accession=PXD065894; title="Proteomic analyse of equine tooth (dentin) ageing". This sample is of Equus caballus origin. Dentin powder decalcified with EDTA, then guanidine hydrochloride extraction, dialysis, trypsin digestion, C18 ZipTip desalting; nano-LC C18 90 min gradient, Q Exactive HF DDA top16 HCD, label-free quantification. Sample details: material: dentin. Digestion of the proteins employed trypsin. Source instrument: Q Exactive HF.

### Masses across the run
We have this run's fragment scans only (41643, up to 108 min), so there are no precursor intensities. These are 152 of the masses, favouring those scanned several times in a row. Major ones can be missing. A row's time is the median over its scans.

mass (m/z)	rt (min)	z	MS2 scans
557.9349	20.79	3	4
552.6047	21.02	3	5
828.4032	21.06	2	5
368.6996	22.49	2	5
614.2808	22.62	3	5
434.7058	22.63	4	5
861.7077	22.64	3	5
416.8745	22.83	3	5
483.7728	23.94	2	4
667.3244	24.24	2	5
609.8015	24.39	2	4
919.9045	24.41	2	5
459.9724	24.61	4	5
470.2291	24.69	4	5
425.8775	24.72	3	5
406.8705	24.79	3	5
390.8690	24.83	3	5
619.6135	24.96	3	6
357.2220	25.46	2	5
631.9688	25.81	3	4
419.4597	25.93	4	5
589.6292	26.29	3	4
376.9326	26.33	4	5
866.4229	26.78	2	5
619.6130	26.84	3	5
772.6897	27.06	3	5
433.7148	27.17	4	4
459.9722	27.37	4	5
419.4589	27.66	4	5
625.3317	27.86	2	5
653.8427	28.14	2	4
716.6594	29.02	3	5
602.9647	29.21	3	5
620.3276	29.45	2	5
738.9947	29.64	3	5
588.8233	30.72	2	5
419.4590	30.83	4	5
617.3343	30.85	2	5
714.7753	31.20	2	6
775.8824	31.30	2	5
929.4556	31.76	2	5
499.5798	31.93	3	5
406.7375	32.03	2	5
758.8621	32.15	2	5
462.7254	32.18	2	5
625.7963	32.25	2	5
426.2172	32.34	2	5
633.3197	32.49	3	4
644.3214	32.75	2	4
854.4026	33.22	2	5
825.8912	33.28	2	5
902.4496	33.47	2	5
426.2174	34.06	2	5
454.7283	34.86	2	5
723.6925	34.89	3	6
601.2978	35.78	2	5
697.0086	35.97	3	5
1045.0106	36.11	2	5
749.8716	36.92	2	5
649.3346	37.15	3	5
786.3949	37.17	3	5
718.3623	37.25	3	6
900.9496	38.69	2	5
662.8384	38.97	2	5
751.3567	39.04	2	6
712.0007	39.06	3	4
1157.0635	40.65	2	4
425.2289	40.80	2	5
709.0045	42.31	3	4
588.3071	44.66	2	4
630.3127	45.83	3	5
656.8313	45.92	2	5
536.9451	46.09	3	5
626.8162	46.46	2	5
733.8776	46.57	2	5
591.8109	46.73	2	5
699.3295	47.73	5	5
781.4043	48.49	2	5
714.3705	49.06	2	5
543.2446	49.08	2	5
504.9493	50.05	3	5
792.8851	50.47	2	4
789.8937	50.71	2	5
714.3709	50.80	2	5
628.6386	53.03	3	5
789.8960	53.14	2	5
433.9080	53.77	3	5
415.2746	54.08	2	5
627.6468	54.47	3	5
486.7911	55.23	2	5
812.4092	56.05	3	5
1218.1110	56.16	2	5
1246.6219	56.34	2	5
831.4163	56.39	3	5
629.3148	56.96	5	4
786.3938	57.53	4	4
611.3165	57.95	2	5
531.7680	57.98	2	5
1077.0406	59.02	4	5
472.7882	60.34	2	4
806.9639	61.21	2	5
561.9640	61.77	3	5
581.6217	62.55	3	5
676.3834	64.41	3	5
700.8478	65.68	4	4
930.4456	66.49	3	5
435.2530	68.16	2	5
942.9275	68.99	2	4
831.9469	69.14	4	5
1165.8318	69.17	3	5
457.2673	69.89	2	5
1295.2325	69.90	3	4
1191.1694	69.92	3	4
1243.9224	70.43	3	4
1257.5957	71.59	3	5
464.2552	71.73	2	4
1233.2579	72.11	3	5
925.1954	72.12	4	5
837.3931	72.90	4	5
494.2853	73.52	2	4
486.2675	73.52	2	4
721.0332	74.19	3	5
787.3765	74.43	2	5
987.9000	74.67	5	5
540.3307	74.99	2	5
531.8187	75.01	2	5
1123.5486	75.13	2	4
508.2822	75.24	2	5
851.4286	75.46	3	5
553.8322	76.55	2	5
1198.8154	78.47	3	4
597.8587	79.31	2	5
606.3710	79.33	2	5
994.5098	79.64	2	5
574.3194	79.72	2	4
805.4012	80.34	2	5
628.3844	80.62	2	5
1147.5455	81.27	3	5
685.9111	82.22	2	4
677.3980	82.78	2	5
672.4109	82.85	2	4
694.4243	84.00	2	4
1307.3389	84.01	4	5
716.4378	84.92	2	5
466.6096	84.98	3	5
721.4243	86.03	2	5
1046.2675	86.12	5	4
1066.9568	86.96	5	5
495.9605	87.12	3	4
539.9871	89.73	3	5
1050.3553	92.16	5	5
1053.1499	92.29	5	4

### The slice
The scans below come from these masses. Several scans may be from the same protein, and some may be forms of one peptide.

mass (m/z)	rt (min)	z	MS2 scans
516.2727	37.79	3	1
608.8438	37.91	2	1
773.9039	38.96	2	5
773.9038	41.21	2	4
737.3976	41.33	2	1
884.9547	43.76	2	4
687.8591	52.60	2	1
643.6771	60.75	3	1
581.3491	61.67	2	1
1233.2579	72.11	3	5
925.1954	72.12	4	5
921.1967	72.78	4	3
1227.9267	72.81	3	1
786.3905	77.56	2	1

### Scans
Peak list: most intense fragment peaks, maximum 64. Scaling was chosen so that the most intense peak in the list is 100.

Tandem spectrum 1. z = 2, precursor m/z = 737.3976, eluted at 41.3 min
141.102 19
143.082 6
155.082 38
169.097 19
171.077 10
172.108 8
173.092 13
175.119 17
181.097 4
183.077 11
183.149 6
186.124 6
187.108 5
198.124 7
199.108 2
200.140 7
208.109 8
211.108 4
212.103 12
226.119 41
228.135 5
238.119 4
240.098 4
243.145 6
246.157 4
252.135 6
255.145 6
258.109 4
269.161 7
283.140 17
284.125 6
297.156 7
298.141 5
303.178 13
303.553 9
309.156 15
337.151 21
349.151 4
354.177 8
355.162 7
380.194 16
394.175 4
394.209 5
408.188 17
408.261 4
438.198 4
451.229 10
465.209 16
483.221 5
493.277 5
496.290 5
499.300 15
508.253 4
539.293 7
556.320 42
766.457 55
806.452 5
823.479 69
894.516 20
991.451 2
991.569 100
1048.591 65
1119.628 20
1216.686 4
Annotation: {"y1": 175.119, "y2": 246.157, "y3": 303.178, "y5": 499.300, "y6": 556.320, "y8": 766.457, "y9": 823.479, "y10": 894.516, "y11": 991.569, "y11^2": 496.290, "y12": 1048.591, "y13": 1119.628, "y14": 1216.686, "b3": 258.109, "b4": 355.162, "b6": 483.221, "y6-17": 539.293, "y9-17": 806.452, "b2-18": 183.077, "b3-18": 240.098, "b4-18": 337.151, "b5-18": 408.188, "b6-18": 465.209, "a2": 173.092, "int PA-28": 141.102, "int GP": 155.082, "int PA": 169.097, "int AGP": 226.119, "int VGA": 228.135, "int GPAG": 283.140, "int AGPA": 297.156, "int PAGPA": 394.209, "int PAGPAG": 451.229, "int PAGPIG": 493.277}
Proposed peptide: EAGPAGPAGPIGPVGAR [99%]
Protein: Collagen type I alpha 1 chain (COL1A1, A0A9L0RB71)

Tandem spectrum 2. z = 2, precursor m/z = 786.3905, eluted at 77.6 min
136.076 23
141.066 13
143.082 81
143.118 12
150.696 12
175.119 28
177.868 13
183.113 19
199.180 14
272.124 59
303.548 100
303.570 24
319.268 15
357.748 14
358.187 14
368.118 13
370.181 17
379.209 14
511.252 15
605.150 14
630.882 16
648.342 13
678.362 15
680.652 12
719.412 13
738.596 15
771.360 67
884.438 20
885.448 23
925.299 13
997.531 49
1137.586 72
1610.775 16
Annotation: {"y1": 175.119, "y3": 379.209, "y6": 771.360, "y7": 884.438, "y8": 997.531, "b2": 143.082, "b3": 272.124, "y10-64": 1137.586, "b6-64": 511.252, "y7+i": 885.448}
Proposed peptide: AAEVGM(ox)LLNFMGFR [99%]
Protein: Angiotensinogen (AGT, F6W4R2)

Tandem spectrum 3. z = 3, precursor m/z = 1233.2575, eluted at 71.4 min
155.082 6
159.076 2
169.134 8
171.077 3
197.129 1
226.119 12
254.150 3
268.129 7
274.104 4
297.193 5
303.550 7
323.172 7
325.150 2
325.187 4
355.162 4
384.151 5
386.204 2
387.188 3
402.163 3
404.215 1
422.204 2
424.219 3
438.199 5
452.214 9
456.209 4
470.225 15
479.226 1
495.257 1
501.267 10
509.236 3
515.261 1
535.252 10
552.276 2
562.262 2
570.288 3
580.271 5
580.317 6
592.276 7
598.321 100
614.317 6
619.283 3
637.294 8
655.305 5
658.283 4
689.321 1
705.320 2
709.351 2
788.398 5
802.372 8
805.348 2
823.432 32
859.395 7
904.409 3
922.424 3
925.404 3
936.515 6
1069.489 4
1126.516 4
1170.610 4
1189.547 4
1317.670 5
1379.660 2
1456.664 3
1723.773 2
Annotation: {"y3": 404.215, "y4": 501.267, "y5": 598.321, "y7": 823.432, "y8": 936.515, "y10": 1170.610, "b2": 159.076, "b3": 274.104, "b5": 402.163, "b8": 655.305, "b11": 922.424, "b14": 1189.547, "b17": 1456.664, "y3-18": 386.204, "y3-17": 387.188, "y6-17": 709.351, "y27-18^2": 1379.660, "b5-18": 384.151, "b7-18": 580.271, "b8-18": 637.294, "b11-18": 904.409, "int GP": 155.082, "int PV-28": 169.134, "int P(ox)G": 171.077, "int PV": 197.129, "int PQ": 226.119, "int GPV": 254.150, "int GPP(ox)": 268.129, "int PQP": 323.172, "int GPP(ox)G": 325.150, "int AGPV": 325.187, "int PQE": 355.162, "int PGP(ox)PG": 422.204, "int P(ox)GP(ox)PG": 438.199, "int PPQE": 452.214, "int FSFL": 495.257, "int PP(ox)GP(ox)PG": 535.252}
Proposed peptide: TGDAGPVGPP(ox)GP(ox)PGP(ox)PGP(ox)PGPPSGGFDFSFLPQPPQEK [10%]; else TGDAGPVGP(ox)PGPP(ox)GP(ox)PGP(ox)PGPPSGGFDFSFLPQPPQEK [10%]; else TGDAGPVGP(ox)PGP(ox)PGPP(ox)GP(ox)PGPPSGGFDFSFLPQPPQEK [10%]; else TGDAGPVGP(ox)PGP(ox)PGP(ox)PGPP(ox)GPPSGGFDFSFLPQPPQEK [10%]; else other [60%]
Protein: Collagen type I alpha 1 chain (COL1A1, A0A9L0RB71), if the peptide is right

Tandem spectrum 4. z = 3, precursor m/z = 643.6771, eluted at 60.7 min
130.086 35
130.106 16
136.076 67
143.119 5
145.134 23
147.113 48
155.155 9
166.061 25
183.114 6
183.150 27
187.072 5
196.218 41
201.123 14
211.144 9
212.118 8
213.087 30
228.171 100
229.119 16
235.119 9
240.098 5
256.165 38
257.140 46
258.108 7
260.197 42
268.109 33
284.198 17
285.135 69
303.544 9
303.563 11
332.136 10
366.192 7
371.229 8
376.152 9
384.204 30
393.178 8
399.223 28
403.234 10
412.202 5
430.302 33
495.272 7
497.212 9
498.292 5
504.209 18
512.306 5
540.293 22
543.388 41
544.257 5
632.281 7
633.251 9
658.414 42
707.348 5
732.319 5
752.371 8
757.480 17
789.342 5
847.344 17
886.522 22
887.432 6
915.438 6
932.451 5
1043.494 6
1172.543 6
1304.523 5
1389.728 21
Annotation: {"y1": 147.113, "y2": 260.197, "y4": 430.302, "y5": 543.388, "y6": 658.414, "y7": 757.480, "y8": 886.522, "y12": 1389.728, "b2": 256.165, "b3": 403.234, "b4": 540.293, "b6": 752.371, "b7": 915.438, "b8": 1043.494, "b9": 1172.543, "y1-17": 130.086, "a2": 228.171, "int EV-28": 201.123, "int PD": 213.087, "int EV": 229.119, "int HP": 235.119, "int QE-18": 240.098, "int FH-28": 257.140, "int QE": 258.108, "int IGL": 284.198, "int FH": 285.135, "int PDY": 376.152, "int VFH": 384.204, "int DIGL": 399.223, "int FHPD": 497.212, "int PDYQ": 504.209, "int PDYQE": 633.251, "int PDYQEV": 732.319, "immonium Y": 136.076}
Proposed peptide: (cam)-VVFHPDYQEVDIGLIK [70%]; else other [30%]
Protein: Haptoglobin (LOC100067869, F6XWM5), if the peptide is right

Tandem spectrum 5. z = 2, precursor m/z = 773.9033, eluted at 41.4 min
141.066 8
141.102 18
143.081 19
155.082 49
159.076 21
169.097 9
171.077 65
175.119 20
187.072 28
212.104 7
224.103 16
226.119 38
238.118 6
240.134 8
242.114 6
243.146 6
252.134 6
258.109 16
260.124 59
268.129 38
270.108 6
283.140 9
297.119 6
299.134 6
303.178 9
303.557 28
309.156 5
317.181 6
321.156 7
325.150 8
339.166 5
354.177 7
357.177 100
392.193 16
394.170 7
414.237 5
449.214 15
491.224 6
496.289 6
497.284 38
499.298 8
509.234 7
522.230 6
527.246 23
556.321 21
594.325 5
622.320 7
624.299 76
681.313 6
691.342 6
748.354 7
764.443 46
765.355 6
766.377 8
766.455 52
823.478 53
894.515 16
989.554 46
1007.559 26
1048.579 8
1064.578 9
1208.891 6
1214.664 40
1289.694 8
Against scan 1, the neutral mass is about 73.01 Da heavier. The peaks in common include that scan's y1, y3, y5, y6, y8, y9 and y10. Shifted by that mass: that scan's y11 to 1064.578 (y12 here), y14 to 1289.694 (y15 here).
Annotation: {"y1": 175.119, "y3": 303.178, "y5": 499.298, "y6": 556.321, "y8": 766.455, "y9": 823.478, "y10": 894.515, "y11": 1007.559, "y12": 1064.578, "y15": 1289.694, "b2": 187.072, "b3": 258.109, "b4-18": 297.119, "b5-18": 394.170, "b7-18": 522.230, "a2": 159.076, "int AGP": 226.119, "int AGP(ox)": 242.114, "int GPAG": 283.140, "int GP(ox)AG": 299.134, "int PAGP(ox)": 339.166}
Proposed peptide: GEAGPAGP(ox)AGPIGPVGAR [75%]; else other [25%]
Protein: Collagen type I alpha 1 chain (COL1A1, A0A9L0RB71), if the peptide is right

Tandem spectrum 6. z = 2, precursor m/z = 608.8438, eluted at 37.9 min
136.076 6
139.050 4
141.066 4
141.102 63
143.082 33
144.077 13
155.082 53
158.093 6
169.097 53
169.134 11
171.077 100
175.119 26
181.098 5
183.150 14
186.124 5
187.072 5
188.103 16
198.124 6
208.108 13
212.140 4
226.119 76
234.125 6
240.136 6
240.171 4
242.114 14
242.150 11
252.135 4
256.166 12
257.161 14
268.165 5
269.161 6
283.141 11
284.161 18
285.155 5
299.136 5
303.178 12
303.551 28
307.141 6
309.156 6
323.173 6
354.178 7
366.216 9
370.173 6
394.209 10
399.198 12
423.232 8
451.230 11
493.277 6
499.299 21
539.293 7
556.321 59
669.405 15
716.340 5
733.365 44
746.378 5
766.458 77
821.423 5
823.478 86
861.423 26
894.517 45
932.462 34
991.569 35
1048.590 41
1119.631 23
Against scan 1, the neutral mass is about 257.11 Da lighter. Shared peaks include scan 1's y5, y6, y8, y9, y10, y11, y12 and y13. Moved by the same mass: scan 1's b6 to 226.119 (b3 here).
Annotation: {"y1": 175.119, "y3": 303.178, "y5": 499.299, "y6": 556.321, "y7": 669.405, "y8": 766.458, "y9": 823.478, "y10": 894.517, "y11": 991.569, "y12": 1048.590, "y13": 1119.631, "b2": 169.097, "b3": 226.119, "b4": 323.173, "b5": 394.209, "b6": 451.230, "y1-17": 158.093, "y6-17": 539.293, "b3-18": 208.108, "a2": 141.102, "a3": 198.124, "a5": 366.216, "int GP": 155.082, "int GPI": 268.165, "int GPAG": 283.141, "int PAGPIG": 493.277}
Proposed peptide: PAGPAGPIGPVGAR [99%]
Protein: Collagen type I alpha 1 chain (COL1A1, A0A9L0RB71)

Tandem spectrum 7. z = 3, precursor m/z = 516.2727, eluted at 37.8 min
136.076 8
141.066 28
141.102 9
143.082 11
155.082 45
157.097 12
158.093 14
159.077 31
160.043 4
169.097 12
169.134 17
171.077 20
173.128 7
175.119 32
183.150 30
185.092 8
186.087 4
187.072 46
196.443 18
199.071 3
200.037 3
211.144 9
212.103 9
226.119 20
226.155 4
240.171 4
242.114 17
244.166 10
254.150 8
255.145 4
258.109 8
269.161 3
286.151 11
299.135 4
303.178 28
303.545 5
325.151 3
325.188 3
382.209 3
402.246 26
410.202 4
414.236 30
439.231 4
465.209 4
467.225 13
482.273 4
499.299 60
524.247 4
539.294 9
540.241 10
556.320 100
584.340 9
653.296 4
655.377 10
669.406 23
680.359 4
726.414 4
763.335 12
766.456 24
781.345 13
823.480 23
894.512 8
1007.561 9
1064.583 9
Compared with scan 1, the neutral mass is about 73.02 Da heavier. Recurring here: that scan's y1, y3, y5, y6, y8, y9 and y10. Shifted by that mass: scan 1's y11 to 1064.583 (y12 here).
Annotation: {"y1": 175.119, "y3": 303.178, "y4": 402.246, "y5": 499.299, "y6": 556.320, "y7": 669.406, "y8": 766.456, "y9": 823.480, "y10": 894.512, "y11": 1007.561, "y12": 1064.583, "b2": 187.072, "b3": 258.109, "b7": 540.241, "b8": 653.296, "b10": 781.345, "y1-17": 158.093, "y3-17": 286.151, "y5-17": 482.273, "y6-17": 539.294, "b6-18": 465.209, "b10-18": 763.335, "a2": 159.077, "int PA-28": 141.102, "int GP(ox)-28": 143.082, "int GP": 155.082, "int VG": 157.097, "int PA": 169.097, "int GP(ox)": 171.077, "int PI-28": 183.150, "int P(ox)A": 185.092, "int PI": 211.144, "int AGP": 226.119, "int AGP(ox)": 242.114, "int GPV": 254.150, "int GP(ox)AG": 299.135, "int GPIG": 325.188, "int PAGP(ox)A": 410.202, "int PAGP(ox)AG": 467.225}
Proposed peptide: GEAGPAGP(ox)AGPIGPVGAR [90%]
Protein: Collagen type I alpha 1 chain (COL1A1, A0A9L0RB71)

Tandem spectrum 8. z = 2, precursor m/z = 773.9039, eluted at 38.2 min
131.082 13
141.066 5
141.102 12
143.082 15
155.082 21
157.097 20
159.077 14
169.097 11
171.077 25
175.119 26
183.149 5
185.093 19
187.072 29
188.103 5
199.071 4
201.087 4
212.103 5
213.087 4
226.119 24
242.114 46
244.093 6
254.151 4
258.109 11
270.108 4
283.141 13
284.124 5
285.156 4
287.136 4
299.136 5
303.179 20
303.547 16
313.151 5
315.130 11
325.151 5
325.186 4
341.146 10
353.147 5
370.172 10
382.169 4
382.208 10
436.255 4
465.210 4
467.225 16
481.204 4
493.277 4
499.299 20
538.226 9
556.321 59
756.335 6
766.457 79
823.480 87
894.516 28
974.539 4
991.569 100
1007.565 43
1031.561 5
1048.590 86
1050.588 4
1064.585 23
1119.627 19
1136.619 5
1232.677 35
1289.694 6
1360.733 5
Same neutral mass as scan 7, at another charge and at about the same time. A modification may sit on another residue here, which would move the fragments between the two sites. Recurring here: that scan's b3, y1, y3, y5, y6, y8, y9 and y10.
Annotation: {"y1": 175.119, "y3": 303.179, "y5": 499.299, "y6": 556.321, "y8": 766.457, "y9": 823.480, "y10": 894.516, "y11": 991.569, "y12": 1048.590, "y13": 1119.627, "y14": 1232.677, "y15": 1289.694, "y16": 1360.733, "b2": 187.072, "b3": 258.109, "b4": 315.130, "y11-17": 974.539, "y12-17": 1031.561, "b6-18": 481.204, "b7-18": 538.226, "a2": 159.077, "a4": 287.136, "int PA-28": 141.102, "int GP(ox)-28": 143.082, "int GP": 155.082, "int VG": 157.097, "int PA": 169.097, "int GP(ox)": 171.077, "int P(ox)A": 185.093, "int EA": 201.087, "int AGP": 226.119, "int AGP(ox)": 242.114, "int GPV": 254.151, "int GPAG": 283.141, "int GP(ox)AG": 299.136, "int AGP(ox)A": 313.151, "int GPIG": 325.186, "int PAGPI": 436.255, "int P(ox)AGPAG": 467.225, "int PAGPIG": 493.277}
Proposed peptide: GEAGP(ox)AGPAGPIGPVGAR [75%]; else other [25%]
Protein: Collagen type I alpha 1 chain (COL1A1, A0A9L0RB71), if the peptide is right

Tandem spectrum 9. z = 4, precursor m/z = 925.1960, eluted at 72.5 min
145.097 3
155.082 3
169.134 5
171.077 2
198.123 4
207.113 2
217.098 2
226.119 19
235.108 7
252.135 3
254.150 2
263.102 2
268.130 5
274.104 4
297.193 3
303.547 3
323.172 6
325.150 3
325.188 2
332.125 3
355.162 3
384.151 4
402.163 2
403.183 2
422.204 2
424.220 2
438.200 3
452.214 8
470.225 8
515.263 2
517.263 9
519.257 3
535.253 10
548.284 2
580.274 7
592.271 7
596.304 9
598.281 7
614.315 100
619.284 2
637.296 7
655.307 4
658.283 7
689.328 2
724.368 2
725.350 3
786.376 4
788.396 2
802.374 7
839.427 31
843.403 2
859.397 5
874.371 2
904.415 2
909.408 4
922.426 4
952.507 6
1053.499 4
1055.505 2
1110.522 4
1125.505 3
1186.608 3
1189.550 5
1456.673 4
Annotation: {"y4": 517.263, "y5": 614.315, "y7": 839.427, "y8": 952.507, "y10": 1186.608, "b3": 274.104, "b5": 402.163, "b7": 598.281, "b8": 655.307, "b11": 922.426, "b14": 1189.550, "b17": 1456.673, "y5-18": 596.304, "y6-18": 724.368, "y6-17": 725.350, "b5-18": 384.151, "b7-18": 580.274, "b8-18": 637.296, "b11-18": 904.415, "int GP": 155.082, "int P(ox)G": 171.077, "int PQ-28": 198.123, "int FS-28": 207.113, "int FS-18": 217.098, "int PQ": 226.119, "int FS": 235.108, "int GPP": 252.135, "int GPV": 254.150, "int FD": 263.102, "int GPP(ox)": 268.130, "int PQP": 323.172, "int GPP(ox)G": 325.150, "int AGPV": 325.188, "int P(ox)GPPG": 422.204, "int P(ox)GPP(ox)G": 438.200, "int PP(ox)GPPG": 519.257, "int PP(ox)GPP(ox)G": 535.253}
Proposed peptide: TGDAGPVGPP(ox)GPP(ox)GPP(ox)GPPGPPSGGFDFSFLPQPP(ox)QEK [35%]; else other [65%]
Protein: Collagen type I alpha 1 chain (COL1A1, A0A9L0RB71), if the peptide is right

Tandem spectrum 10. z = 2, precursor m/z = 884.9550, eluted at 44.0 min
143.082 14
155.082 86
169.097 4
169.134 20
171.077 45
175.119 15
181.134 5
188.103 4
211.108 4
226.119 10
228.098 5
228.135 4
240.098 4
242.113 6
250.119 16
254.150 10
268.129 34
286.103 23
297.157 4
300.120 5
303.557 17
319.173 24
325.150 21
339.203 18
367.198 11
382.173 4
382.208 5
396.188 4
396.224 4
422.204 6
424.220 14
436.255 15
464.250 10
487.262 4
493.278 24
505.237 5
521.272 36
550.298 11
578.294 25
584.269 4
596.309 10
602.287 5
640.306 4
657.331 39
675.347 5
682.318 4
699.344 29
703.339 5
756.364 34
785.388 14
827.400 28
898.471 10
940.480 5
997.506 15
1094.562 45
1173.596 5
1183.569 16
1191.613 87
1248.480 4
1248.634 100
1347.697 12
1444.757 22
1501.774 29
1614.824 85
Annotation: {"y1": 175.119, "y3": 319.173, "y5": 505.237, "y6": 602.287, "y7": 699.344, "y8": 756.364, "y9": 827.400, "y10": 940.480, "y11": 997.506, "y12": 1094.562, "y13": 1191.613, "y13^2": 596.309, "y14": 1248.634, "y15": 1347.697, "y16": 1444.757, "y17": 1501.774, "y18": 1614.824, "b2": 155.082, "b3": 268.129, "b4": 325.150, "b5": 422.204, "b6": 521.272, "b7": 578.294, "b8": 675.347, "y7-17": 682.318, "y13-18": 1173.596, "b3-18": 250.119, "b8-18": 657.331, "a4": 297.157, "a6": 493.278, "a7": 550.298, "int P(ox)G-28": 143.082, "int P(ox)G": 171.077, "int PP(ox)": 211.108, "int AGP": 226.119, "int GPV": 254.150, "int PGLA": 339.203, "int P(ox)GPV": 367.198, "int PGLAG": 396.224, "int P(ox)GPVG": 424.220, "int PPGLA": 436.255, "int PP(ox)GPV": 464.250}
Proposed peptide: GPP(ox)GPVGPPGLAGPPGESGR [90%]
Protein: Collagen type I alpha 1 chain (COL1A1, A0A9L0RB71)

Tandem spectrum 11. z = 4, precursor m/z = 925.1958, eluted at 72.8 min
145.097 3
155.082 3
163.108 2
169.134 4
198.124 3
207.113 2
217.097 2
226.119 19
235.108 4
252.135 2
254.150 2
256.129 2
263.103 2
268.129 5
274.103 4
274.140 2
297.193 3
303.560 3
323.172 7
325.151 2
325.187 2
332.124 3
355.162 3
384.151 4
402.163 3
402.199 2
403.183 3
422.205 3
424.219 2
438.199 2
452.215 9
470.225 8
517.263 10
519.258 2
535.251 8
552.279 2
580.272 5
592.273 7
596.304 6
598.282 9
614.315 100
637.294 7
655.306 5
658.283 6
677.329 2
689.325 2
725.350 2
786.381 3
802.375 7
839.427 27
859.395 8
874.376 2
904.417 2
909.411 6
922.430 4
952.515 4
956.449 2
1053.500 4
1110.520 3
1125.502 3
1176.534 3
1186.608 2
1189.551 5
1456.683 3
Annotation: {"y4": 517.263, "y5": 614.315, "y7": 839.427, "y8": 952.515, "y10": 1186.608, "b3": 274.103, "b5": 402.163, "b7": 598.282, "b8": 655.306, "b11": 922.430, "b14": 1189.551, "b17": 1456.683, "y5-18": 596.304, "y6-17": 725.350, "b5-18": 384.151, "b7-18": 580.272, "b8-18": 637.294, "b11-18": 904.417, "int GP": 155.082, "int PQ-28": 198.124, "int FS-28": 207.113, "int FS-18": 217.097, "int PQ": 226.119, "int FS": 235.108, "int PGP": 252.135, "int GPV": 254.150, "int FD": 263.103, "int GPP(ox)": 268.129, "int PQP": 323.172, "int GPP(ox)G": 325.151, "int AGPV": 325.187, "int P(ox)GPP(ox)G": 438.199, "int P(ox)PGPPG": 519.258, "int PP(ox)GPP(ox)G": 535.251}
Proposed peptide: TGDAGPVGPP(ox)GPP(ox)GP(ox)PGPPGPPSGGFDFSFLPQPP(ox)QEK [15%]; else TGDAGPVGP(ox)PGPP(ox)GPP(ox)GPPGPPSGGFDFSFLPQPP(ox)QEK [15%]; else TGDAGPVGP(ox)PGPP(ox)GPPGPP(ox)GPPSGGFDFSFLPQPP(ox)QEK [5%]; else other [65%]
Protein: Collagen type I alpha 1 chain (COL1A1, A0A9L0RB71), if the peptide is right

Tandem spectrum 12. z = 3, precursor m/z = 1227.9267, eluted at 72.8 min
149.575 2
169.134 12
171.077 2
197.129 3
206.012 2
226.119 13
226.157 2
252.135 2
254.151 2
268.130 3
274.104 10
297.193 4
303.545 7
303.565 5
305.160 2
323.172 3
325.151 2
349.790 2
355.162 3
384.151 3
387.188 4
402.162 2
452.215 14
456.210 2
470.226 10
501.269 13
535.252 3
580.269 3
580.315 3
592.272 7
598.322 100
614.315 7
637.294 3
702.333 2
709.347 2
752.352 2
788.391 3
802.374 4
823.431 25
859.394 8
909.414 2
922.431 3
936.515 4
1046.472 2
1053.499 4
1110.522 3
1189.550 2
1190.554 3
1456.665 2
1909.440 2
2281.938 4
Annotation: {"y4": 501.269, "y5": 598.322, "y7": 823.431, "y8": 936.515, "b3": 274.104, "b5": 402.162, "b9": 752.352, "b11": 922.431, "b14": 1189.550, "b17": 1456.665, "y3-17": 387.188, "y5-18": 580.315, "y6-17": 709.347, "b5-18": 384.151, "b7-18": 580.269, "b8-18": 637.294, "int PV-28": 169.134, "int P(ox)G": 171.077, "int PV": 197.129, "int PQ": 226.119, "int PGP": 252.135, "int GPV": 254.151, "int GPP(ox)": 268.130, "int PQP": 323.172, "int GPP(ox)G": 325.151, "int PQE": 355.162, "int PPQE": 452.215, "int PP(ox)GPP(ox)G": 535.252}
Proposed peptide: TGDAGPVGPP(ox)GPP(ox)GP(ox)PGPPGPPSGGFDFSFLPQPPQEK [15%]; else TGDAGPVGPP(ox)GP(ox)PGPP(ox)GPPGPPSGGFDFSFLPQPPQEK [15%]; else other [70%]
Protein: Collagen type I alpha 1 chain (COL1A1, A0A9L0RB71), if the peptide is right

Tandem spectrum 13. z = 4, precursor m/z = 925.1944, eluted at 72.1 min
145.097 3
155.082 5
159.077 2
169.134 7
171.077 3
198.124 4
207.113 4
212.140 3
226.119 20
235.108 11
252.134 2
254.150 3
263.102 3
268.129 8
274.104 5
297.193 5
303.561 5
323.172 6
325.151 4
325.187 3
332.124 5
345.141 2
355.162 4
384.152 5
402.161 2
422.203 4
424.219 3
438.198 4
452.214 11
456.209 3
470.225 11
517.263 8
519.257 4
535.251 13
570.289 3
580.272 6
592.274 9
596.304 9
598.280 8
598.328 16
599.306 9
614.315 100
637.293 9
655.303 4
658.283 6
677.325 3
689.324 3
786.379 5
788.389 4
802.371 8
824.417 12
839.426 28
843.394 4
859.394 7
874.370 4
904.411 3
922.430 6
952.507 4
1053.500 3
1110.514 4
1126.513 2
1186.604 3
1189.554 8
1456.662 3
Annotation: {"y4": 517.263, "y5": 614.315, "y7": 839.426, "y8": 952.507, "y10": 1186.604, "b2": 159.077, "b3": 274.104, "b4": 345.141, "b5": 402.161, "b7": 598.280, "b8": 655.303, "b11": 922.430, "b14": 1189.554, "b17": 1456.662, "y5-18": 596.304, "b5-18": 384.152, "b7-18": 580.272, "b8-18": 637.293, "b11-18": 904.411, "a7": 570.289, "int GP": 155.082, "int P(ox)G": 171.077, "int PQ-28": 198.124, "int FS-28": 207.113, "int PQ": 226.119, "int FS": 235.108, "int PGP": 252.134, "int GPV": 254.150, "int FD": 263.102, "int GPP(ox)": 268.129, "int PQP": 323.172, "int GPP(ox)G": 325.151, "int AGPV": 325.187, "int P(ox)GPP(ox)G": 438.198, "int P(ox)PGPPG": 519.257, "int PP(ox)GPP(ox)G": 535.251}
Proposed peptide: TGDAGPVGPP(ox)GPP(ox)GP(ox)PGPPGPPSGGFDFSFLPQPP(ox)QEK [15%]; else TGDAGPVGP(ox)PGPP(ox)GPP(ox)GPPGPPSGGFDFSFLPQPP(ox)QEK [15%]; else TGDAGPVGP(ox)PGPP(ox)GPPGPP(ox)GPPSGGFDFSFLPQPP(ox)QEK [5%]; else other [65%]
Protein: Collagen type I alpha 1 chain (COL1A1, A0A9L0RB71), if the peptide is right

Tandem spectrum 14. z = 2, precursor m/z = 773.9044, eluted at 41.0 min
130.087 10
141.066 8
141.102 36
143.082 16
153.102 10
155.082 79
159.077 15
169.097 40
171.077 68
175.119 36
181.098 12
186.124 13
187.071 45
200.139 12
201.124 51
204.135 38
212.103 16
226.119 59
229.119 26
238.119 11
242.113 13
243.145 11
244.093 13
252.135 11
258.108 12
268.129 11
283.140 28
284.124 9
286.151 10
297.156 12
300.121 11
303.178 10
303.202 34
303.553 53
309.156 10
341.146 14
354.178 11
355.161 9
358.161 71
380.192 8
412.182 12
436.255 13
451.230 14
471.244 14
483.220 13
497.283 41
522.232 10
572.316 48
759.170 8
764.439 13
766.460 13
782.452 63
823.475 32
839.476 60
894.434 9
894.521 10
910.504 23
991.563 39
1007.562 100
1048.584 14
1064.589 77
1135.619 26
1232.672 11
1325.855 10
The same neutral mass as scan 7, in a different charge state, but 3 min later. A modification may sit on another residue here, which would move the fragments between the two sites. Shared peaks include scan 7's b2, b3, y1, y3, y11 and y12.
Annotation: {"y1": 175.119, "y3": 303.178, "y6": 572.316, "y8": 782.452, "y9": 839.476, "y10": 910.504, "y11": 1007.562, "y12": 1064.589, "y13": 1135.619, "y14": 1232.672, "b2": 187.071, "b3": 258.108, "b5": 412.182, "b6": 483.220, "y3-17": 286.151, "b7-18": 522.232, "a2": 159.077, "int AGP": 226.119, "int GPAG": 283.140, "int AGPA": 297.156, "int EAGP": 355.161, "int PAGPI": 436.255, "int PAGPAG": 451.230}
Proposed peptide: GEAGPAGPAGPIGP(ox)VGAR [70%]; else other [30%]
Protein: Collagen type I alpha 1 chain (COL1A1, A0A9L0RB71), if the peptide is right

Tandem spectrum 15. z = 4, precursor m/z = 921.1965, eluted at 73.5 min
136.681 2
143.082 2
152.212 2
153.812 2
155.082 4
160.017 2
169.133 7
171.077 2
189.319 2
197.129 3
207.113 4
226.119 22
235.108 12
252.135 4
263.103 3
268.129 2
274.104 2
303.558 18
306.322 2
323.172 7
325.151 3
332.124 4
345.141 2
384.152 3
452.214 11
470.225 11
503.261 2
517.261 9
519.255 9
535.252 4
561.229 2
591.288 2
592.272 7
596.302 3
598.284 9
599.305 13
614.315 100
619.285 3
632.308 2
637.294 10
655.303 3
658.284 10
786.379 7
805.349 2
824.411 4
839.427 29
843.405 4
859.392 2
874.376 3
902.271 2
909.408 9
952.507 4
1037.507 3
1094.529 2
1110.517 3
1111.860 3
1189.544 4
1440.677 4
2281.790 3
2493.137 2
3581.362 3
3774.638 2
Annotation: {"y4": 517.261, "y5": 614.315, "y7": 839.427, "y8": 952.507, "b3": 274.104, "b4": 345.141, "b7": 598.284, "b8": 655.303, "b14": 1189.544, "b17": 1440.677, "y5-18": 596.302, "b5-18": 384.152, "b8-18": 637.294, "int P(ox)G-28": 143.082, "int GP": 155.082, "int PV-28": 169.133, "int P(ox)G": 171.077, "int PV": 197.129, "int FS-28": 207.113, "int PQ": 226.119, "int FS": 235.108, "int GPP": 252.135, "int FD": 263.103, "int GPP(ox)": 268.129, "int PQP": 323.172, "int GPP(ox)G": 325.151, "int PPGPPG": 503.261, "int PP(ox)GPPG": 519.255, "int PP(ox)GPP(ox)G": 535.252, "int PSGGFD": 561.229}
Proposed peptide: TGDAGPVGPP(ox)GPP(ox)GPPGPPGPPSGGFDFSFLPQPP(ox)QEK [30%]; else other [70%]
Protein: Collagen type I alpha 1 chain (COL1A1, A0A9L0RB71), if the peptide is right

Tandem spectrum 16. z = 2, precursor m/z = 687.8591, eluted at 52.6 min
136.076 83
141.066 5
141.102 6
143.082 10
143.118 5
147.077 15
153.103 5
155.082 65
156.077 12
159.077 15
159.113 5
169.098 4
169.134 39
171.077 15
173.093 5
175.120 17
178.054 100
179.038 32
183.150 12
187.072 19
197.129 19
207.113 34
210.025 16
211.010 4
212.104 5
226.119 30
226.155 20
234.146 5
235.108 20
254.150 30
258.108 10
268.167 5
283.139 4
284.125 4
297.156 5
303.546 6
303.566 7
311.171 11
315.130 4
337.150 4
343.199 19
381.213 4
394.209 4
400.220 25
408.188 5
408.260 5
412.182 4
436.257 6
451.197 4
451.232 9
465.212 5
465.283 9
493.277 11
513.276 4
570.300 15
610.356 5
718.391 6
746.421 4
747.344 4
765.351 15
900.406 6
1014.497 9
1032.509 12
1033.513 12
Annotation: {"y2": 147.077, "y4": 343.199, "y5": 400.220, "y7": 610.356, "b2": 187.072, "b3": 258.108, "b4": 315.130, "b5": 412.182, "b10": 765.351, "b13": 1032.509, "b6-18": 465.212, "b10-18": 747.344, "b13-18": 1014.497, "a2": 159.077, "b13+i": 1033.513}
Proposed peptide: GEAGPAGPAGPIGPVGA [99%]
Protein: Collagen type I alpha 1 chain (COL1A1, A0A9L0RB71)

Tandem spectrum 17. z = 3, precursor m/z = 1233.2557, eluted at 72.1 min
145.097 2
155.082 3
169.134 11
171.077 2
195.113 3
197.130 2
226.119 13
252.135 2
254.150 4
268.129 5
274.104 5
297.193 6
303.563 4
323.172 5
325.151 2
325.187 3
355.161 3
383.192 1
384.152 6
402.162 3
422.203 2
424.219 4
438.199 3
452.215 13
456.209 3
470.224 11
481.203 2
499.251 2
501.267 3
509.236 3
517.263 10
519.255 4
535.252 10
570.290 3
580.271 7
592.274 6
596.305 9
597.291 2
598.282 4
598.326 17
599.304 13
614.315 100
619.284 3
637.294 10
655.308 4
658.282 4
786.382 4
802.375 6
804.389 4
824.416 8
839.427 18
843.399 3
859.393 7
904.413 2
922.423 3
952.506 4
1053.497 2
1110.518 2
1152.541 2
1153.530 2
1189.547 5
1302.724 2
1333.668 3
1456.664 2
Annotation: {"y4": 517.263, "y5": 614.315, "y7": 839.427, "y8": 952.506, "y11": 1333.668, "b3": 274.104, "b5": 402.162, "b7": 598.282, "b8": 655.308, "b11": 922.423, "b14": 1189.547, "b17": 1456.664, "y4-18": 499.251, "y5-18": 596.305, "y5-17": 597.291, "b5-18": 384.152, "b6-18": 481.203, "b7-18": 580.271, "b8-18": 637.294, "b11-18": 904.413, "a7": 570.290, "int GP": 155.082, "int PV-28": 169.134, "int GP(ox)": 171.077, "int PP": 195.113, "int PV": 197.130, "int PQ": 226.119, "int PGP": 252.135, "int GPV": 254.150, "int GP(ox)P": 268.129, "int PQP": 323.172, "int GP(ox)PG": 325.151, "int AGPV": 325.187, "int PGPP(ox)G": 422.203, "int P(ox)GPP(ox)G": 438.199, "int PGPP(ox)GP": 519.255, "int P(ox)PGPP(ox)G": 535.252}
Proposed peptide: TGDAGPVGP(ox)PGPP(ox)GPP(ox)GPPGPPSGGFDFSFLPQPP(ox)QEK [25%]; else TGDAGPVGPP(ox)GPP(ox)GPPGPPGPP(ox)SGGFDFSFLPQPP(ox)QEK [5%]; else TGDAGPVGP(ox)PGPP(ox)GPPGPP(ox)GPPSGGFDFSFLPQPP(ox)QEK [5%]; else other [65%]
Protein: Collagen type I alpha 1 chain (COL1A1, A0A9L0RB71), if the peptide is right

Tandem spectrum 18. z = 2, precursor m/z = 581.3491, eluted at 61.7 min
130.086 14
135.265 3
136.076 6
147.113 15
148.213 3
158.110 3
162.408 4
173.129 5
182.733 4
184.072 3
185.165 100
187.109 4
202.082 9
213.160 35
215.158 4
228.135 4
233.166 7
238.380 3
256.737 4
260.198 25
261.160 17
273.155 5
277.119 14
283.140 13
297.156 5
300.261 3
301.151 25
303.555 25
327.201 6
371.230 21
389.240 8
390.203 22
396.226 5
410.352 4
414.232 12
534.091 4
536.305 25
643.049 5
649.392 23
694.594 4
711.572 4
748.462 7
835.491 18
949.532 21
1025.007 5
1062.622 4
Annotation: {"y1": 147.113, "y2": 260.198, "y3": 389.240, "y4": 536.305, "y5": 649.392, "y6": 748.462, "y7": 835.491, "y8": 949.532, "y9": 1062.622, "b2": 213.160, "b3": 327.201, "b4": 414.232, "y1-17": 130.086, "y3-18": 371.230, "b4-18": 396.226, "a2": 185.165, "int NS-18": 184.072, "int SV": 187.109, "int NS": 202.082, "int LN": 228.135, "int LF-28": 233.166, "int LF": 261.160, "int FE": 277.119, "int NSV-18": 283.140, "int NSV": 301.151, "int LFE": 390.203}
Proposed peptide: VLNSVLFELK [99%]
Protein: Angiotensinogen (AGT, F6W4R2)

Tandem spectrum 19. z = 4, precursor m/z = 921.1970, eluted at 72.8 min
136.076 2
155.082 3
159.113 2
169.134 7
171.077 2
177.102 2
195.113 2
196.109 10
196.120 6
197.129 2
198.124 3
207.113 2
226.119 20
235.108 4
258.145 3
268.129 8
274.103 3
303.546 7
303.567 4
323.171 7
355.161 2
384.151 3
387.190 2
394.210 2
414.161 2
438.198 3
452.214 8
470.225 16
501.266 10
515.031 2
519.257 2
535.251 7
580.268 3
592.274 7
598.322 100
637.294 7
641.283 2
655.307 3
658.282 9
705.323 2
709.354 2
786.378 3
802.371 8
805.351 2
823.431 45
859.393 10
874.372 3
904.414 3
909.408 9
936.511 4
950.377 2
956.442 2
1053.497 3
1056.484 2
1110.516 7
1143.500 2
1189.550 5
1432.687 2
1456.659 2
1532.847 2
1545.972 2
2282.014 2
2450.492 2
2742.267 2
Annotation: {"y4": 501.266, "y5": 598.322, "y7": 823.431, "y8": 936.511, "y12": 1432.687, "b3": 274.103, "b8": 655.307, "b14": 1189.550, "b17": 1456.659, "y2-18": 258.145, "y3-17": 387.190, "y6-17": 709.354, "y27-18": 2742.267, "b5-18": 384.151, "b7-18": 580.268, "b8-18": 637.294, "b11-18": 904.414, "int GP": 155.082, "int PV-28": 169.134, "int P(ox)G": 171.077, "int PP": 195.113, "int PV": 197.129, "int PQ-28": 198.124, "int FS-28": 207.113, "int PQ": 226.119, "int FS": 235.108, "int GPP(ox)": 268.129, "int PQP": 323.171, "int PQE": 355.161, "int P(ox)GPP(ox)G": 438.198, "int PPQE": 452.214, "int P(ox)PGPPG": 519.257, "int PP(ox)GPP(ox)G": 535.251}
Proposed peptide: TGDAGPVGPP(ox)GPP(ox)GP(ox)PGPPGPPSGGFDFSFLPQPPQEK [30%]; else other [70%]
Protein: Collagen type I alpha 1 chain (COL1A1, A0A9L0RB71), if the peptide is right

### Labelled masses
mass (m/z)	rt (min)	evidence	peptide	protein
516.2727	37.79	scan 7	GEAGPAGP(ox)AGPIGPVGAR	COL1A1
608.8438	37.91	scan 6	PAGPAGPIGPVGAR	COL1A1
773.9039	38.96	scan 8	GEAGP(ox)AGPAGPIGPVGAR (uncertain)	COL1A1, if the peptide is right
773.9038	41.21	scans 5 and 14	GEAGPAGP(ox)AGPIGPVGAR (uncertain)	COL1A1, if the peptide is right
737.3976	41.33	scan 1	EAGPAGPAGPIGPVGAR	COL1A1
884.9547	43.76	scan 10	GPP(ox)GPVGPPGLAGPPGESGR	COL1A1
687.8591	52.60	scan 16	GEAGPAGPAGPIGPVGA	COL1A1
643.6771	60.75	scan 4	(cam)-VVFHPDYQEVDIGLIK (uncertain)	Haptoglobin (F6XWM5), if the peptide is right
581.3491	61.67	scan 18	VLNSVLFELK	AGT
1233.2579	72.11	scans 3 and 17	TGDAGPVGP(ox)PGPP(ox)GPP(ox)GPPGPPSGGFDFSFLPQPP(ox)QEK (only a guess)	COL1A1, if the peptide is right
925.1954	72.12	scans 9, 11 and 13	TGDAGPVGPP(ox)GPP(ox)GPP(ox)GPPGPPSGGFDFSFLPQPP(ox)QEK (only a guess)	COL1A1, if the peptide is right
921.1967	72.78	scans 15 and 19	TGDAGPVGPP(ox)GPP(ox)GPPGPPGPPSGGFDFSFLPQPP(ox)QEK (only a guess)	COL1A1, if the peptide is right
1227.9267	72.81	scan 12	TGDAGPVGPP(ox)GPP(ox)GP(ox)PGPPGPPSGGFDFSFLPQPPQEK (only a guess)	COL1A1, if the peptide is right
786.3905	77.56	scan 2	AAEVGM(ox)LLNFMGFR	AGT

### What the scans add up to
- Scans 1, 6, 7, 10 and 16: 5 peptides of Collagen type I alpha 1 chain (COL1A1, A0A9L0RB71). These scans cover residues 986-1005 and 1058-1075 of its 1455 residues. Scans 3, 5, 8, 9, 11, 12, 13, 14, 15, 17 and 19 may belong here too.
- Scans 2 and 18: 2 peptides of Angiotensinogen (AGT, F6W4R2). These scans cover residues 119-132 and 440-449 of its 499 residues.